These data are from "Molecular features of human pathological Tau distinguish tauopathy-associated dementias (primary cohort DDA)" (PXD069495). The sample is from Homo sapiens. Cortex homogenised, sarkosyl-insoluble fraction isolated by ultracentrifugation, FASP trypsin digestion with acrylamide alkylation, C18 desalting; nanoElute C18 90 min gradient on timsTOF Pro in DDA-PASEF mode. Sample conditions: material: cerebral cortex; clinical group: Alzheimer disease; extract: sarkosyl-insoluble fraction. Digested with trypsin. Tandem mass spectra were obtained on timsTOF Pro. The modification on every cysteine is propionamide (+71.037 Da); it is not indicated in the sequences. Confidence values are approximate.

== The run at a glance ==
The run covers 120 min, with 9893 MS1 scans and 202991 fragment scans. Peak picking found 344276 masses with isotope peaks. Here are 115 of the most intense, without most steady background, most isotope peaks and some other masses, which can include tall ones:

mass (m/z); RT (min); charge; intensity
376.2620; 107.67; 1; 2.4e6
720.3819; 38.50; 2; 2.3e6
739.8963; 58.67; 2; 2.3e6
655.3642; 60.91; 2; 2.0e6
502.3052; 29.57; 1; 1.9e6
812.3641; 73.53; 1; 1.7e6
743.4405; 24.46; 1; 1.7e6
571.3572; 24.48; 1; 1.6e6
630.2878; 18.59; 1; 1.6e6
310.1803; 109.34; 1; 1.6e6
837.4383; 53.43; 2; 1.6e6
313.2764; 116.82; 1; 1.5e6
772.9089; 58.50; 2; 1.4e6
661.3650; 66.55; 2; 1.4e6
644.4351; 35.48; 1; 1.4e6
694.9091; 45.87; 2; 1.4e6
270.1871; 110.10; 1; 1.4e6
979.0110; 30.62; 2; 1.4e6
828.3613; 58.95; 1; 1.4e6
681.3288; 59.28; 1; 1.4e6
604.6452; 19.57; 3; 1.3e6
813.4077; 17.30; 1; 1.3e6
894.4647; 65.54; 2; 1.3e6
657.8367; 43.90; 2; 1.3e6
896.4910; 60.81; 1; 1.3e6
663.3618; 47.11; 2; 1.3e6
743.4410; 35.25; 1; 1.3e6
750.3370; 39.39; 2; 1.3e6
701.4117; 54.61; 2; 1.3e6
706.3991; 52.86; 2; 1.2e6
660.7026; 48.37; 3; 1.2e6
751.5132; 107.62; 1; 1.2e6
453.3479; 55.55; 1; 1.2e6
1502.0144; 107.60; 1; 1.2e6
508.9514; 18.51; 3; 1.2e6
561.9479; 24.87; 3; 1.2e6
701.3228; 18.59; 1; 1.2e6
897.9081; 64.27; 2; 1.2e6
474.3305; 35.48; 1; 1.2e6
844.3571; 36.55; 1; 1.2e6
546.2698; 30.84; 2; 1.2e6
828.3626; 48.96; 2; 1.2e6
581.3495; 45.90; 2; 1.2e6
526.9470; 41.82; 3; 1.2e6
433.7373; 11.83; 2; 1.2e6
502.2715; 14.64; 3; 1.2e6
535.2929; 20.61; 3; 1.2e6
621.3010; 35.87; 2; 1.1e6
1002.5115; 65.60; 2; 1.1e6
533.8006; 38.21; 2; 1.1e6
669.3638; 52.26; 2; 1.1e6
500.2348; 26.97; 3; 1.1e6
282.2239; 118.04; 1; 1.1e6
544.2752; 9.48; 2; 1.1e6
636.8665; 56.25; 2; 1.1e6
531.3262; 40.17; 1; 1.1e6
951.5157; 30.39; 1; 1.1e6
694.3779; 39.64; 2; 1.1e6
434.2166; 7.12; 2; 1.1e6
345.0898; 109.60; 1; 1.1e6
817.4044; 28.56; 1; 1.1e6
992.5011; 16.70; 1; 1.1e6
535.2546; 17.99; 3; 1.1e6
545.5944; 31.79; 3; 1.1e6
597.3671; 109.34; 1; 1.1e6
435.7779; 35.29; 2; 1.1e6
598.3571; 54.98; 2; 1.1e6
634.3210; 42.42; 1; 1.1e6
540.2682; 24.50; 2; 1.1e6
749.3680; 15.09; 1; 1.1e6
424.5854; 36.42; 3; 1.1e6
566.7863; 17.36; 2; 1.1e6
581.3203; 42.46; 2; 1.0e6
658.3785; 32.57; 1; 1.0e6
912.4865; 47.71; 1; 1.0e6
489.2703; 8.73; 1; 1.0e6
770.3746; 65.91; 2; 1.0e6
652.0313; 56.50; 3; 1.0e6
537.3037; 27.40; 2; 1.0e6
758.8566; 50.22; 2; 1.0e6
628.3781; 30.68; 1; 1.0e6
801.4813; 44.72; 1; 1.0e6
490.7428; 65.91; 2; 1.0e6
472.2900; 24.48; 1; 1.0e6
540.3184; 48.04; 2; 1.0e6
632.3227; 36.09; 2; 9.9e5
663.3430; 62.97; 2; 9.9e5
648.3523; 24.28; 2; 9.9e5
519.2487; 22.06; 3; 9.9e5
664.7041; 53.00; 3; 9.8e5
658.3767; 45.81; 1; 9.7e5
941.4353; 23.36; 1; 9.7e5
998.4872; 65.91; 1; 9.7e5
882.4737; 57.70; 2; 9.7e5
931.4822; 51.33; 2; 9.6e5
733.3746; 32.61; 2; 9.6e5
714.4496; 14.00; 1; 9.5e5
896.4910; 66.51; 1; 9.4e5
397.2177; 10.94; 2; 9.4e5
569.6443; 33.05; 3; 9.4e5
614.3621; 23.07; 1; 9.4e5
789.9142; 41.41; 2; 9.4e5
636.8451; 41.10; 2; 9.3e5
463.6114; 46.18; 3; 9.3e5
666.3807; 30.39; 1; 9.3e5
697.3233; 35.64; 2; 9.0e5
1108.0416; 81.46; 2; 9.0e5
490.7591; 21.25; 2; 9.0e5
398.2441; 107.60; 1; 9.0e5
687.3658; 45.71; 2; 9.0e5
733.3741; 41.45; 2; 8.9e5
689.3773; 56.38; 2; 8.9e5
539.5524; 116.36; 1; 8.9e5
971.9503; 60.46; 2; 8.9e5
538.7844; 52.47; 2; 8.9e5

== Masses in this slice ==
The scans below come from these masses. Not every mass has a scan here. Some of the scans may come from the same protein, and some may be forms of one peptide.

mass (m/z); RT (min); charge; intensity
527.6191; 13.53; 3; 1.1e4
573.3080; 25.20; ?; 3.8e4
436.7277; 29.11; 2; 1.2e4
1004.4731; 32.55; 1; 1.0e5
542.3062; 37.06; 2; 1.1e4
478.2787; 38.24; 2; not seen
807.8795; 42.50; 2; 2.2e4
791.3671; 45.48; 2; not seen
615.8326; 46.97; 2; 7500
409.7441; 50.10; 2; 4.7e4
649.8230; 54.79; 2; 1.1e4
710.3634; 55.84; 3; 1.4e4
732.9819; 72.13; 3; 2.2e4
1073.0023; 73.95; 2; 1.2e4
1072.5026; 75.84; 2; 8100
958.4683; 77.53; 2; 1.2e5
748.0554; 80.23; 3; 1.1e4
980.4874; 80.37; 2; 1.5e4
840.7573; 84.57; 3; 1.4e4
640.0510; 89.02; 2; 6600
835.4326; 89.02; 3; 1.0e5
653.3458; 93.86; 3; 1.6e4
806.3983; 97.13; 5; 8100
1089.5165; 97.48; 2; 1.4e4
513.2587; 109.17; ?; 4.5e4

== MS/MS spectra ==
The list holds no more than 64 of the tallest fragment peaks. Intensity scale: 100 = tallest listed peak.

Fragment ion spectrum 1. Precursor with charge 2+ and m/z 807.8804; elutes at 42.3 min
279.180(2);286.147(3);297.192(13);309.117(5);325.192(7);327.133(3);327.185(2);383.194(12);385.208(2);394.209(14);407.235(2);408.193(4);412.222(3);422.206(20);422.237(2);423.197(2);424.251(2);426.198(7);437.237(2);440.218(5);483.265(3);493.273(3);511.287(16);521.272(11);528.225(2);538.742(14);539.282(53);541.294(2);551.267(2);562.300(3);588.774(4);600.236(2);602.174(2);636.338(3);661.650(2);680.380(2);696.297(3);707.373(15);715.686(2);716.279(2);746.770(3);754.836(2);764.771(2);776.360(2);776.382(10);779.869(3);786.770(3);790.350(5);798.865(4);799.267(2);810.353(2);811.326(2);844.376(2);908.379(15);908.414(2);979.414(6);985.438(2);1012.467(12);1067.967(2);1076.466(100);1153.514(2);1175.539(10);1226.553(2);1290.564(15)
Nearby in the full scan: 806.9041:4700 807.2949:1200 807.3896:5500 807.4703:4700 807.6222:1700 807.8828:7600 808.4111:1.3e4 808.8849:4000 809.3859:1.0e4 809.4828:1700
Sequences that fit: {"GPGIDVPAPDM[+15.9949]STGER": 0.99}
Fragment ions:
1076.466  y10
539.282  b6
422.206  b5-H2O
511.287  a6
1290.564  y12
707.373  b8
908.379  y8
538.742  y10^2+
297.192  a4
1012.467  y10-CH4SO
383.194  internal-PGID
521.272  b6-H2O
1175.539  y11
325.192  b4
979.414  y9
440.218  b5
798.865  prec-H2O^2+
696.297  y6
286.147  y2-H2O
636.338  b7
412.222  a5
811.326  y7
844.376  y8-CH4SO
1153.514  b12
385.208  internal-GIDV

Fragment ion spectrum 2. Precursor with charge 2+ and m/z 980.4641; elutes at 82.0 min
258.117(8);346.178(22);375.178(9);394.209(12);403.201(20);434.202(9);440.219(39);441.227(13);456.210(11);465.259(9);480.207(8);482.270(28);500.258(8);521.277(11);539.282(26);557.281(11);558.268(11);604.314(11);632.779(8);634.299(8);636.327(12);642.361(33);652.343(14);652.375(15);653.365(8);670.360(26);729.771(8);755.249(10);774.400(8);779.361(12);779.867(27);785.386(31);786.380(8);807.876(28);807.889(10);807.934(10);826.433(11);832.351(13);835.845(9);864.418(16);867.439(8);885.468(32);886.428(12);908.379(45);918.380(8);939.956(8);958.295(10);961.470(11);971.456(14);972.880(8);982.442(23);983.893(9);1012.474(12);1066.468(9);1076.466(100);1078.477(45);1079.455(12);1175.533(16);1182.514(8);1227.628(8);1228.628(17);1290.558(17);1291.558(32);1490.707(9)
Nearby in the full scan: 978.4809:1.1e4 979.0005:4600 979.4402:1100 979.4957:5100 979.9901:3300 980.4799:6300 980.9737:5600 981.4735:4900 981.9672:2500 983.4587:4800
Compared with scan 1, the neutral mass is about 345.17 Da heavier. Recurring here: scan 1's y8, y10, y11 and y12. Shifted by that mass: scan 1's b4 to 670.360 (b7 here), b5 to 785.386 (b8 here).
Sequences that fit: {"[+27.9949]-GFIGPGIDVPAPDM[+15.9949]STGER": 0.75, "[+27.9949]-GFIGPGIDVPAP[+15.9949]DMSTGER": 0.10}
The peaks do not settle the modification site.
Fragment ions for the first candidate:
1076.466  y10
908.379  y8
642.361  a7
785.386  b8
807.876  y16^2+
670.360  b7
346.178  b3
403.201  b4
1290.558  y12
864.418  y17^2+
1175.533  y11
971.456  prec-H2O^2+
652.343  b7-H2O
1012.474  y10-CH4SO
779.361  y15^2+
557.281  b6
500.258  b5

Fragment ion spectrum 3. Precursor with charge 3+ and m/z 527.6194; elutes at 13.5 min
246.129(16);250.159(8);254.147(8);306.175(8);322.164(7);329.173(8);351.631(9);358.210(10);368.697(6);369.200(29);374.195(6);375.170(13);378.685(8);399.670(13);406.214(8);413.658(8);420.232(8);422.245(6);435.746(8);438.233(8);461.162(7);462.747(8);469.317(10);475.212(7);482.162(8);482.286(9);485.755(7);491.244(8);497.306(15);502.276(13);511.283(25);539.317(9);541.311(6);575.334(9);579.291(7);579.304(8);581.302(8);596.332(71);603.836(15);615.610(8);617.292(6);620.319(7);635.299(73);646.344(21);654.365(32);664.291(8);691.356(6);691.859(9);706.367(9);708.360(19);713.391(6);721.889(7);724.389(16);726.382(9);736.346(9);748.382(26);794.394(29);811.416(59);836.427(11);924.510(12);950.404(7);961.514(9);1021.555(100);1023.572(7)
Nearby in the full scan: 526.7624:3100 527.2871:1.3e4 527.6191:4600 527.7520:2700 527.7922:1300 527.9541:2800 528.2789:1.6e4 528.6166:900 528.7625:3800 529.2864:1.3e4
Sequences that fit: {"CVTGKPISQGGIHGR": 0.99}
Fragment ions:
1021.555  y10
596.332  y6
811.416  y8
654.365  y13^2+
794.394  y8-NH3
369.200  y3
511.283  y10^2+
246.129  a2
724.389  y7
603.836  y12^2+
502.276  y10-H2O^2+
375.170  b3
924.510  y9
482.286  y4
575.334  y11^2+
420.232  b8-H2O^2+
406.214  y8^2+
579.304  y6-NH3
329.173  b6^2+
462.747  y9^2+

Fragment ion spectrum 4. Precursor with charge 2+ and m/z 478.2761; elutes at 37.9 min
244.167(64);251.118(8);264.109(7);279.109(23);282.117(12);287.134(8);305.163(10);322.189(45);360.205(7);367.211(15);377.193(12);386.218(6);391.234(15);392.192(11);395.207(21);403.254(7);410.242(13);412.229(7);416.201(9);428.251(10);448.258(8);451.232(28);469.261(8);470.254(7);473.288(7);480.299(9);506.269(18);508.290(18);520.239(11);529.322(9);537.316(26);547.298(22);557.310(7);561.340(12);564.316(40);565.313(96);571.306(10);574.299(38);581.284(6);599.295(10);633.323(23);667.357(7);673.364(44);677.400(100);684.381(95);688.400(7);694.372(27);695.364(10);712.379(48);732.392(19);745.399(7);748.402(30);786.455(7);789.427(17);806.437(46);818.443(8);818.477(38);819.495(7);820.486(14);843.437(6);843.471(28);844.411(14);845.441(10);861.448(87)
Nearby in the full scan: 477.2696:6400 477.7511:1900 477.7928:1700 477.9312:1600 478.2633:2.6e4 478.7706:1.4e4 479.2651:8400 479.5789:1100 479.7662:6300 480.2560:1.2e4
Sequences that fit: {"HGSILGFPK": 0.99}
Fragment ions:
565.313  b6
684.381  a7
244.167  y2
712.379  b7
818.477  y8
694.372  b7-H2O
537.316  a6
547.298  b6-H2O
395.207  b4
508.290  b5
391.234  y3
367.211  a4
282.117  b3
561.340  y5
377.193  b4-H2O
469.261  prec-H2O^2+
448.258  y4
264.109  b3-H2O

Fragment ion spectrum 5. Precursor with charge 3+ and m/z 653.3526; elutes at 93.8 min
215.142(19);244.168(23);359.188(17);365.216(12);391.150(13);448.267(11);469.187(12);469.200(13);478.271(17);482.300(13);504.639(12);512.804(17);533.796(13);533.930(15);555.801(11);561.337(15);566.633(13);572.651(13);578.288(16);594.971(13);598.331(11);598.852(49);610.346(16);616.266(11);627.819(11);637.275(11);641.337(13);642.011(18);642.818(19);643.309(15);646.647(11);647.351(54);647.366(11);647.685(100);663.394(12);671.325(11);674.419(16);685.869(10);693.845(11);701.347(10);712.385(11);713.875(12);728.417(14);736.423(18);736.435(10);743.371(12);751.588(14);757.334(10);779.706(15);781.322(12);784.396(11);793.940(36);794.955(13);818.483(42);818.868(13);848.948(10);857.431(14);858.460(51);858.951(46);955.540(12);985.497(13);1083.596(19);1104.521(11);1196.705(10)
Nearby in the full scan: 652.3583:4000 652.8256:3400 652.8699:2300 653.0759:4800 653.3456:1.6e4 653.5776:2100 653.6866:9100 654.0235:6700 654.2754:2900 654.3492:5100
Relative to scan 4, the neutral mass is about 1002.50 Da heavier. Recurring here: that scan's y2, y5 and y8.
Sequences that fit: {"ELEDFKLQHGSILGFPK": 0.99}
Fragment ions:
647.685  prec-NH3^3+
647.351  prec-H2O^3+
858.460  y15^2+
598.852  y11^2+
818.483  y8
793.940  y14^2+
244.168  y2
1083.596  y10
215.142  a2
642.818  b11^2+
736.423  y13^2+
478.271  y9^2+
674.419  y6
561.337  y5
857.431  b7-H2O
985.497  b8-H2O
533.796  y10-NH3^2+
955.540  y9
469.187  b4-H2O
784.396  b14^2+
616.266  b5-H2O
848.948  b15-H2O^2+

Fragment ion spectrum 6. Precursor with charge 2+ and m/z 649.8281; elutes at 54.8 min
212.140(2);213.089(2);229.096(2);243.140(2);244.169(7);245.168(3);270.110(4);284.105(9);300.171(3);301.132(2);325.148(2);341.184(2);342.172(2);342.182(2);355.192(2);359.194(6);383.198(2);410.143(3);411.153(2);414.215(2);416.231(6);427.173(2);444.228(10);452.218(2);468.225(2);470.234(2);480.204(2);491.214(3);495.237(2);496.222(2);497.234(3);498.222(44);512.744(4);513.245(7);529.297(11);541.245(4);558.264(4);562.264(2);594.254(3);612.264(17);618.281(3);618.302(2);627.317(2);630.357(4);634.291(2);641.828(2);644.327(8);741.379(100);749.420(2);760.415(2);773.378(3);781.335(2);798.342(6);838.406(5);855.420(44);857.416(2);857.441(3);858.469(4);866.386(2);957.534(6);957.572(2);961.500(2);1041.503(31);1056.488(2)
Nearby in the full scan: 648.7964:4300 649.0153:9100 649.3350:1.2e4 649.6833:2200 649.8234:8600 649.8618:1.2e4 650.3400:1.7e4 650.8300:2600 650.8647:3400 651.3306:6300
Sequences that fit: {"GSIWNPDGIDPK": 0.99}
Fragment ions:
741.379  y7
855.420  y8
498.222  internal-PDGID
1041.503  y9
529.297  y5
444.228  b4
644.327  y6
244.169  y2
416.231  a4
359.194  y3
838.406  y8-NH3
512.744  y9-NH3^2+
270.110  internal-PDG
541.245  b5-NH3
558.264  b5
300.171  internal-IW
213.089  internal-PD
301.132  internal-WN
414.215  internal-IWN
341.184  y3-H2O
342.172  y3-NH3

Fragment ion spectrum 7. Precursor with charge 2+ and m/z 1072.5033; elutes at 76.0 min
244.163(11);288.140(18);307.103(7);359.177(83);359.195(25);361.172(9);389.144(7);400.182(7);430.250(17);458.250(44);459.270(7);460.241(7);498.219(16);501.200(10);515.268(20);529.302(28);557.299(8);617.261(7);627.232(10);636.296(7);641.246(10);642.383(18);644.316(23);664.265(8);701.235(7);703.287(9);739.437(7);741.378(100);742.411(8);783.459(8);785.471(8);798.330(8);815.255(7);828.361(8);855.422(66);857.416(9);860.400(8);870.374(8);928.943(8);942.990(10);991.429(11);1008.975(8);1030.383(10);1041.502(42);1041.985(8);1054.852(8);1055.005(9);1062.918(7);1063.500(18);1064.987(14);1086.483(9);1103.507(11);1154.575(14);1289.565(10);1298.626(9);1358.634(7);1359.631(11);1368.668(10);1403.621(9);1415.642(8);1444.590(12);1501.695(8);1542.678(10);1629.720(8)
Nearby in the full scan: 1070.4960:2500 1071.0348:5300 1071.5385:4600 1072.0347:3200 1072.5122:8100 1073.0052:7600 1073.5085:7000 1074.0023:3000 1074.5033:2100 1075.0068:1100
Compared with scan 6, this peptide measures about 845.35 Da heavier. Shared peaks include scan 6's y2, y3, y5, y7, y8 and y9. Moved by the same mass: scan 6's b4 to 1289.565 (b12 here), b5 to 1403.621 (b13 here).
Sequences that fit: {"CIAVGESDGSIWNPDGIDPK": 0.99}
Fragment ions:
741.378  y7
359.177  b3
855.422  y8
458.250  b4
1041.502  y9
529.302  y5
359.195  y3
644.316  b6
515.268  b5
1063.500  prec-H2O^2+
288.140  b2
430.250  a4
498.219  internal-PDGID
1154.575  y10
1103.507  b11
244.163  y2
1289.565  b12
1298.626  y12
1403.621  b13
1629.720  y15
928.943  y18^2+
828.361  b8-H2O

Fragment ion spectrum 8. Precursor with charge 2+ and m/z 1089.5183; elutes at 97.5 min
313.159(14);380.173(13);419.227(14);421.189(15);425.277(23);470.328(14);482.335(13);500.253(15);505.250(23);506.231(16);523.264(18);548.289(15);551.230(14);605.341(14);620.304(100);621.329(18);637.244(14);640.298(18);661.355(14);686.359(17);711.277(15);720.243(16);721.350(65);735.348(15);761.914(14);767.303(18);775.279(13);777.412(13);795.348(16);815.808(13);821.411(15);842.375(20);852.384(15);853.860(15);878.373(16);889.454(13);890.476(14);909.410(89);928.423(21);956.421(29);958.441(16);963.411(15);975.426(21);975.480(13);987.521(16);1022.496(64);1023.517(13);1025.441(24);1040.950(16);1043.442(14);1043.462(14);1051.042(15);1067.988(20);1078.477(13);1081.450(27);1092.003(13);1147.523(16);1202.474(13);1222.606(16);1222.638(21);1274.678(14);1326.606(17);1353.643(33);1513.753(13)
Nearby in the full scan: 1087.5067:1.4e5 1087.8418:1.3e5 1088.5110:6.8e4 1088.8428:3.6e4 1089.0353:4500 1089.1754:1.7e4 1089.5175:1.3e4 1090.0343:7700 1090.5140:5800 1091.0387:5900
Sequences that fit: {"FINEASYMSILGMTPGFGDK": 0.90}
Fragment ions:
620.304  y6
909.410  y9
721.350  y7
1022.496  y10
1353.643  y13
956.421  b8
1025.441  b9-H2O
505.250  y5-H2O
928.423  a8
506.231  y5-NH3
1222.606  y12
852.384  y8
1043.442  b9

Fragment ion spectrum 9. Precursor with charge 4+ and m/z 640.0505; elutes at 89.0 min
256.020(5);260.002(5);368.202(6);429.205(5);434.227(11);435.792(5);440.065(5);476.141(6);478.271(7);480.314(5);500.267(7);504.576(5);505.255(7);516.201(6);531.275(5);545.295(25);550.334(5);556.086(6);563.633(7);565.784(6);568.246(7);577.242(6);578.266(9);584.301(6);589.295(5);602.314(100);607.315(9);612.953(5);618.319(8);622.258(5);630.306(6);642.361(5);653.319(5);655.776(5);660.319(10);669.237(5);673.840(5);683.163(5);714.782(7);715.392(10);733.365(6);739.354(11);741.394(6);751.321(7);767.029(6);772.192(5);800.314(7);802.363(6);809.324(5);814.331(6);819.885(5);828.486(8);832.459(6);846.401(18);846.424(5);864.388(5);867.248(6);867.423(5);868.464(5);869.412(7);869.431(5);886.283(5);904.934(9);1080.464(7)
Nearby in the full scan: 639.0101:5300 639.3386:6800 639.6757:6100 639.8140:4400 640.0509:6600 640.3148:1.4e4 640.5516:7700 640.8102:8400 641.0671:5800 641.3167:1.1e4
Sequences that fit: {"AKPYEGSILEADCDILIPAASEK plus an iron(III) ion in place of three protons (+52.911 Da), site not determined": 0.40}
Fragment ions:
602.314  y6
434.227  y4
715.392  y7
607.315  y11-NH3^2+
828.486  y8
505.255  y5
584.301  y6-H2O
733.365  b7
846.424  b8
589.295  b5

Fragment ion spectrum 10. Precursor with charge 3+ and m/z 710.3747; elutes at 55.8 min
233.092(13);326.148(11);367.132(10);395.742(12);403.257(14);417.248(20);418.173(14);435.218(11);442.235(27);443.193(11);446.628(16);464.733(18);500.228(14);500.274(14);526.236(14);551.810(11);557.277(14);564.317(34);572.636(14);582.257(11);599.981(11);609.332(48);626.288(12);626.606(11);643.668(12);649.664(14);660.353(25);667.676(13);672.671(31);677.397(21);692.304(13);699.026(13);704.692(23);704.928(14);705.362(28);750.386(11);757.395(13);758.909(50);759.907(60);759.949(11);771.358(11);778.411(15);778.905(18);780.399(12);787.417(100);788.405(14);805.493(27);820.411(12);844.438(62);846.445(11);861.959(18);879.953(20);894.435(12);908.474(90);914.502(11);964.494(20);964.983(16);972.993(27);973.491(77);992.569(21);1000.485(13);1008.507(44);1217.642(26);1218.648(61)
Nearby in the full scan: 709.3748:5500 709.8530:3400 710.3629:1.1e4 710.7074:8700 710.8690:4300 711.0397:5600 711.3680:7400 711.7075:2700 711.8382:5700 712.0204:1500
Sequences that fit: {"IAEGANGPTTPEADKIFLER": 0.99}
Fragment ions:
787.417  y14^2+
908.474  y17^2+
844.438  y15^2+
758.909  y13^2+
609.332  y10^2+
1008.507  y19^2+
564.317  y4
672.671  y19^3+
805.493  y6
972.993  y18^2+
442.235  b5
1217.642  y10
704.692  prec-NH3^3+
677.397  y5
879.953  y16^2+
417.248  y3
778.905  y14-NH3^2+
778.411  y14-H2O^2+
403.257  y6^2+
894.435  b10-H2O
750.386  y13-NH3^2+

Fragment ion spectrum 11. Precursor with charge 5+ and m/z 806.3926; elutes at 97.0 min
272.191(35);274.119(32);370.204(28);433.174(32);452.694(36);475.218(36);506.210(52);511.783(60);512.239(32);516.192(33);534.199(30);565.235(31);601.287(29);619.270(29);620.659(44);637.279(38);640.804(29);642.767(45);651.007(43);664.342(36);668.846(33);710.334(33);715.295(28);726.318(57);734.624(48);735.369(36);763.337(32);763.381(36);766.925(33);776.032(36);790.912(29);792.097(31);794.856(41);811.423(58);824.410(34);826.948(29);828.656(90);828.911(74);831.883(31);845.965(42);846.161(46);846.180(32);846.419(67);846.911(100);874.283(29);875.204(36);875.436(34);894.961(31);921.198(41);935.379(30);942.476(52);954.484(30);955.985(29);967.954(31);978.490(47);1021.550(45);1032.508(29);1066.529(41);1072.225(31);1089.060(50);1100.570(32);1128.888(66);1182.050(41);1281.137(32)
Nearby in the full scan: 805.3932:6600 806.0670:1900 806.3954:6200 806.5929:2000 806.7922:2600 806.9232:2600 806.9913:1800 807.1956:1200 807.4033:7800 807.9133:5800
Sequences that fit: {"EMSWIADTYASTIGHYDINAHACVTGKPISQGGIHGR": 0.60}
Fragment ions:
811.423  y8
978.490  y19-H2O^2+
1021.550  y10
620.659  y18^3+
516.192  b4-H2O
894.961  y17^2+
534.199  b4
790.912  y15^2+

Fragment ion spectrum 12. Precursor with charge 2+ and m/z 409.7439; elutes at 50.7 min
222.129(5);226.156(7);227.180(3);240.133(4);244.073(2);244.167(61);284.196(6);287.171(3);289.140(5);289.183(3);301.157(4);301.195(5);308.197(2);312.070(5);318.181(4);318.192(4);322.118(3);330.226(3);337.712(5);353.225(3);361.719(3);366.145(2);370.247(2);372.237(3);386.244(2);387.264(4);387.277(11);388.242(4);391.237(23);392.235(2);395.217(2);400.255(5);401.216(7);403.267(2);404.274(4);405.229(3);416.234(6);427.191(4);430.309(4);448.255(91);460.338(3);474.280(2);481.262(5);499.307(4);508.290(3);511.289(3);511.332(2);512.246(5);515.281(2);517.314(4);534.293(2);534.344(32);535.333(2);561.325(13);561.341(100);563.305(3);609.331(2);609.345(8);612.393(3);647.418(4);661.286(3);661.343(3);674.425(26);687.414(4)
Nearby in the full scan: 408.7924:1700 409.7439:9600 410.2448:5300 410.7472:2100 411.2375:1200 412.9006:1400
Compared with scan 4, this peptide measures about 137.06 Da lighter. Recurring here: that scan's y2, y3, y4 and y5.
Sequences that fit: {"GSILGFPK": 0.99}
Fragment ions:
561.341  y5
448.255  y4
244.167  y2
674.425  y6
391.237  y3
226.156  y2-H2O
284.196  internal-ILG
337.712  y6^2+
240.133  b3-H2O
318.181  internal-LGF
353.225  b4-H2O

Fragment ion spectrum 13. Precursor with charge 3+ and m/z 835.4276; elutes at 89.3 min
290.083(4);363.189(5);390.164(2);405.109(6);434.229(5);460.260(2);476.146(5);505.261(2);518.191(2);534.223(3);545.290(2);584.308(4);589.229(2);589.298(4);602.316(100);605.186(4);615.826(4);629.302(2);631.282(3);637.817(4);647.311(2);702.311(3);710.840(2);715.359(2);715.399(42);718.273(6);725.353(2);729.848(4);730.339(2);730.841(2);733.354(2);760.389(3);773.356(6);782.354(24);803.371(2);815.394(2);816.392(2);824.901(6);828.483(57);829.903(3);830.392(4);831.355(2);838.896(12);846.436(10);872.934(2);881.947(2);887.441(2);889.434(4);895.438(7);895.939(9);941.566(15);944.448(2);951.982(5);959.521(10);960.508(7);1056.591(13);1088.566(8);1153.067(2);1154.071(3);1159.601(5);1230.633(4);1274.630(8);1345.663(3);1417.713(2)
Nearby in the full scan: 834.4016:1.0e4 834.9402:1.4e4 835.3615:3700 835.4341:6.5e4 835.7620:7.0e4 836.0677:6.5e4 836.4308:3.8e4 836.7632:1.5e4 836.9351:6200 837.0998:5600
Sequences that fit: {"AKPYEGSILEADCDILIPAASEK": 0.99}
Fragment ions:
602.316  y6
828.483  y8
715.399  y7
782.354  b14^2+
941.566  y9
1056.591  y10
838.896  b15^2+
846.436  b8
959.521  b9
895.939  b16^2+ isotope
1274.630  b12
1088.566  b10
895.438  b16^2+
773.356  b14-H2O^2+
405.109  internal-DCD
476.146  internal-ADCD
951.982  b17^2+
363.189  y3
1159.601  b11
434.229  y4
830.392  b15-NH3^2+
290.083  internal-DC
584.308  y6-H2O
615.826  y11^2+
637.817  b12^2+
589.298  b5
1230.633  y11
534.223  internal-PYEGS
1345.663  y12
390.164  internal-PYE
518.191  internal-DCDI
733.354  b7
1153.067  y21^2+
505.261  y5
460.260  b4

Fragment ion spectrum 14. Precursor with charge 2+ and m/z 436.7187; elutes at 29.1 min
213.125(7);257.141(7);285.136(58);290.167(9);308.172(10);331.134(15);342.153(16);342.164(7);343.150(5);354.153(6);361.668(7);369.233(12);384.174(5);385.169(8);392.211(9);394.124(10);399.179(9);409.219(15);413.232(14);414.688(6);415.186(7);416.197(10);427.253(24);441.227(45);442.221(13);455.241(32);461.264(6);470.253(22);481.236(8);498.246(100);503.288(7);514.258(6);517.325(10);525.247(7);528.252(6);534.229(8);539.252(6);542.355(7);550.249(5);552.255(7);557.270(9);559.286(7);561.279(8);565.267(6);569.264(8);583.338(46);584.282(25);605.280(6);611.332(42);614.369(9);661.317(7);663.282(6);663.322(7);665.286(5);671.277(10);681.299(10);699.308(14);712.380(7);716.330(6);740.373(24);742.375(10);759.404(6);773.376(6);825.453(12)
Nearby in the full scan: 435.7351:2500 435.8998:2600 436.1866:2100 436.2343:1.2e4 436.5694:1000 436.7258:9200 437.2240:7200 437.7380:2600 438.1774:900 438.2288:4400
Sequences that fit: {"GVFHGIEN": 0.99}
Fragment ions:
498.246  b5
285.136  y5^2+
583.338  a6
441.227  b4
611.332  b6
455.241  internal-FHGI
740.373  b7
470.253  a5
699.308  y6-NH3
413.232  a4
308.172  internal-HGI
569.264  y5
415.186  y4-NH3
712.380  a7
716.330  y6

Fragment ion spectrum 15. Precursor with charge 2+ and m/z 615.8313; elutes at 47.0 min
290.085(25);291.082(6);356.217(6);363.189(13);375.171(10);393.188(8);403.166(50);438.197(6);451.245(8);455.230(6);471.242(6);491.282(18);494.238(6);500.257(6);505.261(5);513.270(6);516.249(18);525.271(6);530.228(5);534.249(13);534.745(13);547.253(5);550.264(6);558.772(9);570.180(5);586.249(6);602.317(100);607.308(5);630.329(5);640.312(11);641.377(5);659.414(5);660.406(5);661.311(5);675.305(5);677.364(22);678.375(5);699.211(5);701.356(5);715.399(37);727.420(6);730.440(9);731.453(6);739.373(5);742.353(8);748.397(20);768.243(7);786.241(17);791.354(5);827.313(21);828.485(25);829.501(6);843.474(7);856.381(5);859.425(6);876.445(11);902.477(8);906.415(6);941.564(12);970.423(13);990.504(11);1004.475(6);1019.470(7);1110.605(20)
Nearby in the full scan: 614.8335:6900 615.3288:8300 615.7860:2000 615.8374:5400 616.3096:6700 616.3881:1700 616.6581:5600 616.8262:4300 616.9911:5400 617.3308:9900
Relative to scan 13, this peptide measures about 1273.61 Da lighter. The peaks in common include that scan's y3, y5, y6, y7, y8 and y9.
Sequences that fit: {"CDILIPAASEK": 0.99}
Fragment ions:
602.317  y6
403.166  b3
715.399  y7
828.485  y8
290.085  b2
516.249  b4
363.189  y3
941.564  y9
375.171  a3
607.308  prec-NH3^2+
505.261  y5

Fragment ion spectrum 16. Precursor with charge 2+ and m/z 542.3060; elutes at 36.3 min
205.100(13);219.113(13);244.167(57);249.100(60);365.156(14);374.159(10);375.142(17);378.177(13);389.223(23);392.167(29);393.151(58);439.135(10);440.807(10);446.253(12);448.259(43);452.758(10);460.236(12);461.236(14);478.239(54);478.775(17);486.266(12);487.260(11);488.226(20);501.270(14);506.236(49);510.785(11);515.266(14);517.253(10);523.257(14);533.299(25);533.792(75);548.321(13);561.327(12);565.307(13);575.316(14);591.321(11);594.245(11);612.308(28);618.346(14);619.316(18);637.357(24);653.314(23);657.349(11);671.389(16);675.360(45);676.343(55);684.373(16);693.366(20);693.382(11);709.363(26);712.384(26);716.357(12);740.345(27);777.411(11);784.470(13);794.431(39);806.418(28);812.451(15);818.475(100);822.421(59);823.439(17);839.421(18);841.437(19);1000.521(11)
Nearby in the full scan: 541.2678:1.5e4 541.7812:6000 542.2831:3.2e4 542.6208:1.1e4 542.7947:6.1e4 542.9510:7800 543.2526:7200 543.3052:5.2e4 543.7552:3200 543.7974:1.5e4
Relative to scan 4, the neutral mass is about 128.06 Da heavier. The peaks in common include that scan's y2, y4 and y8. Moved by the same mass: scan 4's b4 to 523.257 (b5 here), b6 to 693.366 (b7 here).
Sequences that fit: {"QHGSILGFPK": 0.99}
Fragment ions:
818.475  y8
533.792  prec-NH3^2+
249.100  b2-NH3
822.421  b8-H2O
393.151  b4-NH3
244.167  y2
676.343  b7-NH3
506.236  b5-NH3
675.360  b7-H2O
448.259  y4
392.167  b4-H2O
533.299  prec-H2O^2+
693.366  b7
619.316  b6-NH3
618.346  b6-H2O
523.257  b5
460.236  b9-H2O^2+

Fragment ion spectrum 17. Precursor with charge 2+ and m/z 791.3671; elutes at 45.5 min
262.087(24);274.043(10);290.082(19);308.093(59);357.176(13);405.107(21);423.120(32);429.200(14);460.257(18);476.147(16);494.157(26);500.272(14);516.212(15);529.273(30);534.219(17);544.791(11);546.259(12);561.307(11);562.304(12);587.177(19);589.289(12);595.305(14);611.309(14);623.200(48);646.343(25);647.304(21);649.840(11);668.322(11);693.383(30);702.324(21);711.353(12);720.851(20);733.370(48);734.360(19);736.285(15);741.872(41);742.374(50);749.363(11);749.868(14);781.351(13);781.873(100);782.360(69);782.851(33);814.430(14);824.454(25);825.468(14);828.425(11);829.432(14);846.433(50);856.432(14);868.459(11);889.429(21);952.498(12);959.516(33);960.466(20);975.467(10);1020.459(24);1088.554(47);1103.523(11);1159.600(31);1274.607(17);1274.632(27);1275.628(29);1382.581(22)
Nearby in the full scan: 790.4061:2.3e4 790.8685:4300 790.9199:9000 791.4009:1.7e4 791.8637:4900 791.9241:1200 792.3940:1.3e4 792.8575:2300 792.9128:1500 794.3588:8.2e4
Relative to scan 13, the neutral mass is about 922.54 Da lighter. Shared peaks include that scan's b4, b8, b9, b10, b11 and b12. Shifted by that mass: scan 13's y11 to 308.093 (y2 here), y12 to 423.120 (y3 here).
Sequences that fit: {"AKPYEGSILEADCD": 0.99}
Fragment ions:
782.360  prec-H2O^2+
308.093  y2
846.433  b8
623.200  y5
1088.554  b10
782.851  prec-NH3^2+
959.516  b9
423.120  y3
1159.600  b11
1275.628  b12 isotope
1274.632  b12
494.157  y4
1382.581  y12
405.107  y3-H2O
647.304  internal-PYEGSI
290.082  y2-H2O
460.257  b4
534.219  internal-PYEGS
476.147  y4-H2O
736.285  y6
429.200  internal-LEAD
544.791  b10^2+
828.425  b8-H2O

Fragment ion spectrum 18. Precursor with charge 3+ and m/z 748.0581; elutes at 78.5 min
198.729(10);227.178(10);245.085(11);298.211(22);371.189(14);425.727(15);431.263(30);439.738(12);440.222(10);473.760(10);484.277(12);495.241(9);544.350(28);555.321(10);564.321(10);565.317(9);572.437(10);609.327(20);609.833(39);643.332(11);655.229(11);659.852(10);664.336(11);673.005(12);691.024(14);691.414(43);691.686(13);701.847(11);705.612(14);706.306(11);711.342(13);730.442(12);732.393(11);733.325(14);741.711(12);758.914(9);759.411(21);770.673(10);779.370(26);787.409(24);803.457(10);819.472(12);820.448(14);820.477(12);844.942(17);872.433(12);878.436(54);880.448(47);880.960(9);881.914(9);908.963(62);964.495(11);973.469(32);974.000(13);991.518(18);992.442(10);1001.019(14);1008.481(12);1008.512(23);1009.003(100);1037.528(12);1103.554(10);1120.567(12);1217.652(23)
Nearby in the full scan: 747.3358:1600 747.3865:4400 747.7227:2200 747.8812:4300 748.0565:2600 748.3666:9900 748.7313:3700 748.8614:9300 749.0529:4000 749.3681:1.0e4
Relative to scan 10, this peptide measures about 113.05 Da heavier. The peaks in common include scan 10's y4, y10, y10^2+, y13^2+, y14^2+ and y19^2+.
Sequences that fit: {"IIAEGANGPTTPEADKIFLER": 0.90}
Fragment ions:
787.409  y14^2+
1008.512  y19^2+
1217.652  y10
298.211  b3
609.327  y10^2+
484.277  b5
564.321  y4
227.178  b2
555.321  b6
1103.554  y9-NH3
659.852  y11^2+
758.914  y13^2+

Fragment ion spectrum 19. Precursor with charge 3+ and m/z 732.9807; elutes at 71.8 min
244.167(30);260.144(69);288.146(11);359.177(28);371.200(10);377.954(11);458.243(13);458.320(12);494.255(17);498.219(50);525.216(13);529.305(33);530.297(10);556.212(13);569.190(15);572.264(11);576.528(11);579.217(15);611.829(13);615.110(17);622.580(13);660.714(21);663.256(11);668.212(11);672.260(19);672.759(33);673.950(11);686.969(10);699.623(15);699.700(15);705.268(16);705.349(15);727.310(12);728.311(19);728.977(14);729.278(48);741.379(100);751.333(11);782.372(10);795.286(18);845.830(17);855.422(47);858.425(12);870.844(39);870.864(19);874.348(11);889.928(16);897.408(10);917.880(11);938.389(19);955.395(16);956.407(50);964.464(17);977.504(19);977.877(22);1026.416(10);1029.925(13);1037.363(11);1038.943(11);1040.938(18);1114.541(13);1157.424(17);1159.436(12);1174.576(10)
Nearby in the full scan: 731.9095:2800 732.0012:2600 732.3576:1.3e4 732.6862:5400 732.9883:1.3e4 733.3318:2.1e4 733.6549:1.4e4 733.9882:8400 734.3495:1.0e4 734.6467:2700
Sequences that fit: {"CIAVGESDGSIWNPDGIDPK with an iron(III) ion in place of three protons (+52.911 Da); the site is not settled": 0.40}
Fragment ions:
741.379  y7
260.144  a2
498.219  internal-PDGID
855.422  y8
529.305  y5
244.167  y2
359.177  b3
955.395  y18^2+
458.243  b4
727.310  prec-NH3^3+

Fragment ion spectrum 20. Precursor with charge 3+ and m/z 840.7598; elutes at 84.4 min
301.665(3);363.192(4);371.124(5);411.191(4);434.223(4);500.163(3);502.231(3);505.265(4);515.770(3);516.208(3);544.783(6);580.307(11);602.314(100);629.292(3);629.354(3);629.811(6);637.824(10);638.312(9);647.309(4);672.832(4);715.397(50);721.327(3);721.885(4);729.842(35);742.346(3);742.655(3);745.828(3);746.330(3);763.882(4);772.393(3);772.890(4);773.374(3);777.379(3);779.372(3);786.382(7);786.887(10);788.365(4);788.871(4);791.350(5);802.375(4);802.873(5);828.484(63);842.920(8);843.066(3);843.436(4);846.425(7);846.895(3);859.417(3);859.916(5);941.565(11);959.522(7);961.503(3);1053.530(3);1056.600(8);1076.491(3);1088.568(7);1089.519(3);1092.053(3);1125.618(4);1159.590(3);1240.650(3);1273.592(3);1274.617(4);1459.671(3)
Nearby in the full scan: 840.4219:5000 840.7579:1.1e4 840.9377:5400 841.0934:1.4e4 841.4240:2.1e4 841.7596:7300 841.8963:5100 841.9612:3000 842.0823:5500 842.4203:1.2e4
Sequences that fit: unknown

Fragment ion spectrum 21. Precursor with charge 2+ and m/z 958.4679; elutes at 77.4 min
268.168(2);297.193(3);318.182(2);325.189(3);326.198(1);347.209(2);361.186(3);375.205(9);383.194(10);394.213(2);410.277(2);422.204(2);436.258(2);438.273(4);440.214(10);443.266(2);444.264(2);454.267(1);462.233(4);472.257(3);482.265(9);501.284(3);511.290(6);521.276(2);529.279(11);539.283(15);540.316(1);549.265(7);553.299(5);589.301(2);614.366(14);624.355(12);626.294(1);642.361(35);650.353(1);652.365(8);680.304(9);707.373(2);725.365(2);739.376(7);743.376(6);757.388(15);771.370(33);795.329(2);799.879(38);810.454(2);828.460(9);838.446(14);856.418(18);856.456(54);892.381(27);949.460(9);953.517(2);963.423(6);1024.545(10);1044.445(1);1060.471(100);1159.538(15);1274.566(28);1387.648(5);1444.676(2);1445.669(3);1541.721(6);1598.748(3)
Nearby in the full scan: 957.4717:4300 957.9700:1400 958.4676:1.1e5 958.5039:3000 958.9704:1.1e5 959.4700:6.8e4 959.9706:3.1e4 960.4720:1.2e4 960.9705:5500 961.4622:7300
Sequences that fit: {"GFIGPGIDVPAPDMSTGER": 0.99}
Fragment ions:
1060.471  y10
856.456  b9
799.879  y16^2+
642.361  b7
771.370  y15^2+
1274.566  y12
892.381  y8
856.418  y17^2+
1159.538  y11
757.388  b8
614.366  a7
838.446  b9-H2O
624.355  b7-H2O
529.279  b6
383.194  internal-PGID
1024.545  b11
828.460  a9
949.460  prec-H2O^2+
482.265  internal-PGIDV
375.205  b4
680.304  y6
549.265  y5
739.376  b8-H2O
963.423  y9
1541.721  y15
1387.648  y13
462.233  y4
472.257  b5
501.284  a6
1598.748  y16
361.186  y3
325.189  internal-IGPG
1445.669  y14 isotope
444.264  a5
953.517  b10
795.329  y7
347.209  a4
318.182  b3
268.168  internal-IGP
1444.676  y14

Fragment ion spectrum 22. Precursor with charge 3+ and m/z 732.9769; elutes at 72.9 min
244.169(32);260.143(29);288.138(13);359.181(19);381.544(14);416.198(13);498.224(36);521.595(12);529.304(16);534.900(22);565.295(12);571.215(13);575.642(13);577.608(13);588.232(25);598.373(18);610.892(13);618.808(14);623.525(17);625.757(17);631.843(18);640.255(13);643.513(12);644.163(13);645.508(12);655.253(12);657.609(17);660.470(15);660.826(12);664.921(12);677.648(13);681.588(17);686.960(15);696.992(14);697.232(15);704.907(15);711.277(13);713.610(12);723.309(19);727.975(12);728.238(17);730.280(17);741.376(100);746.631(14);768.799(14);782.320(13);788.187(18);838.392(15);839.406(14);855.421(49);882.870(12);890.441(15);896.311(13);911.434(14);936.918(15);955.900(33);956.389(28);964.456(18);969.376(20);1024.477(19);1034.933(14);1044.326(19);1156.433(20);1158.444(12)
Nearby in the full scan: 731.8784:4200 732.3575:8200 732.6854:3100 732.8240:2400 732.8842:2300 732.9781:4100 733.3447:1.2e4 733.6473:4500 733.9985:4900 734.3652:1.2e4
Sequences that fit: {"CIAVGESDGSIWNPDGIDPK with an iron(III) ion in place of three protons (+52.911 Da); the site is not settled": 0.40}
Fragment ions:
741.376  y7
855.421  y8
498.224  internal-PDGID
244.169  y2
260.143  a2
1156.433  b11
359.181  b3
1024.477  y9-NH3
529.304  y5
838.392  y8-NH3
697.232  b6
288.138  b2

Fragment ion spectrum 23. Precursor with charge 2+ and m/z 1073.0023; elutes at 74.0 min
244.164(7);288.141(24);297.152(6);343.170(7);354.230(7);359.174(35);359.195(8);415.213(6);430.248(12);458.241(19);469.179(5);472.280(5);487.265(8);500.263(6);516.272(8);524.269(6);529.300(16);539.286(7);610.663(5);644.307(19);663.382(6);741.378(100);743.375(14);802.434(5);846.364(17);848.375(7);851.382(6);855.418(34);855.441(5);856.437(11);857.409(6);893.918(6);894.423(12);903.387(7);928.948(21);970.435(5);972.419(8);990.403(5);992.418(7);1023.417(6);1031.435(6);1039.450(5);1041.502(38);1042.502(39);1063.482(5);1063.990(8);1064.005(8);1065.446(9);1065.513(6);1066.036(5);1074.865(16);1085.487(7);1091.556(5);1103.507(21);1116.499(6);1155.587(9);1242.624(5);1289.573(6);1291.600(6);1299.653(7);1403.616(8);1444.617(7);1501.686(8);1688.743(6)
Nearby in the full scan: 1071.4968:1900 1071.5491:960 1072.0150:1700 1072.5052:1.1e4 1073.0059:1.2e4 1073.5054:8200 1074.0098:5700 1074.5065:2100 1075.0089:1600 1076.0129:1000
Sequences that fit: {"CIAVGESDGSIWNPDGIDPK with an M+1 precursor": 0.40, "CIAVGESDGSIWN[+0.9840]PDGIDPK": 0.25}
A deamidated peptide is hard to tell from a heavier isotope of the unmodified one.
Fragment ions for the first candidate:
741.378  y7
1042.502  y9 isotope
1041.502  y9
359.174  b3
855.418  y8
288.141  b2
928.948  y18^2+
1103.507  b11
458.241  b4
644.307  b6
846.364  b8
529.300  y5
430.248  a4
1063.990  prec-NH3^2+
972.419  b10-H2O
1403.616  b13
359.195  y3
1085.487  b11-H2O
244.164  y2
903.387  b9
1289.573  b12
990.403  b10
472.280  y4
1063.482  prec-H2O^2+

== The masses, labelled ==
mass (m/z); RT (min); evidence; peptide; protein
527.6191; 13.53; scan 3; CVTGKPISQGGIHGR; GLUD1 (or a close relative)
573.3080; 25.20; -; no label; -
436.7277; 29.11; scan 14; GVFHGIEN; GLUD1 (or a close relative)
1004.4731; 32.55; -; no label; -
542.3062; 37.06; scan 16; QHGSILGFPK; GLUD1 (or a close relative)
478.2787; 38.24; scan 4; HGSILGFPK; GLUD1 (or a close relative)
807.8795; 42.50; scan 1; GPGIDVPAPDM[+15.9949]STGER; GLUD1
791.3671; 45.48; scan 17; AKPYEGSILEADCD; GLUD1
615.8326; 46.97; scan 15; CDILIPAASEK; GLUD1
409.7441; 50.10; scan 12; GSILGFPK; GLUD1 (or a close relative)
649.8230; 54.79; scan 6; GSIWNPDGIDPK; GLUD1 (or a close relative)
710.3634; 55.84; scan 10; IAEGANGPTTPEADKIFLER; GLUD1 (or a close relative)
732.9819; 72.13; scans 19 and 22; CIAVGESDGSIWNPDGIDPK and an iron(III) ion in place of three protons (+52.911 Da), position not fixed by the fragments (only a guess); GLUD1 (or a close relative), if the peptide is right
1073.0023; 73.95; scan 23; CIAVGESDGSIWNPDGIDPK with an M+1 precursor (only a guess); GLUD1 (or a close relative), if the peptide is right
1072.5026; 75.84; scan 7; CIAVGESDGSIWNPDGIDPK; GLUD1 (or a close relative)
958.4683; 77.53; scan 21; GFIGPGIDVPAPDMSTGER; GLUD1
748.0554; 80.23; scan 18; IIAEGANGPTTPEADKIFLER; GLUD1 (or a close relative)
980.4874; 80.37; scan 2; [+27.9949]-GFIGPGIDVPAPDM[+15.9949]STGER (site uncertain); GLUD1
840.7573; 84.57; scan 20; no label; -
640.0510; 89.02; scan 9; AKPYEGSILEADCDILIPAASEK + an iron(III) ion in place of three protons (+52.911 Da) (site open) (only a guess); GLUD1, if the peptide is right
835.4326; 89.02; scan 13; AKPYEGSILEADCDILIPAASEK; GLUD1
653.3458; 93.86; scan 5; ELEDFKLQHGSILGFPK; GLUD1 (or a close relative)
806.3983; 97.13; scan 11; EMSWIADTYASTIGHYDINAHACVTGKPISQGGIHGR (uncertain); GLUD1 (or a close relative), if the peptide is right
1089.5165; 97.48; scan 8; FINEASYMSILGMTPGFGDK; GLUD1
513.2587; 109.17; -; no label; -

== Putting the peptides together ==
- Scans 1, 2, 3, 4, 5, 6, 7, 8, 10, 12, 13, 14, 15, 16, 17, 18 and 21: 16 peptides of Glutamate dehydrogenase 1, mitochondrial (GLUD1, P00367). These scans cover residues 213-231, 254-268, 275-302, 327-386 and 400-420 of its 558 residues. 10 of the peptides could also come from a close relative. Scans 9, 11, 19, 22 and 23 may belong here too.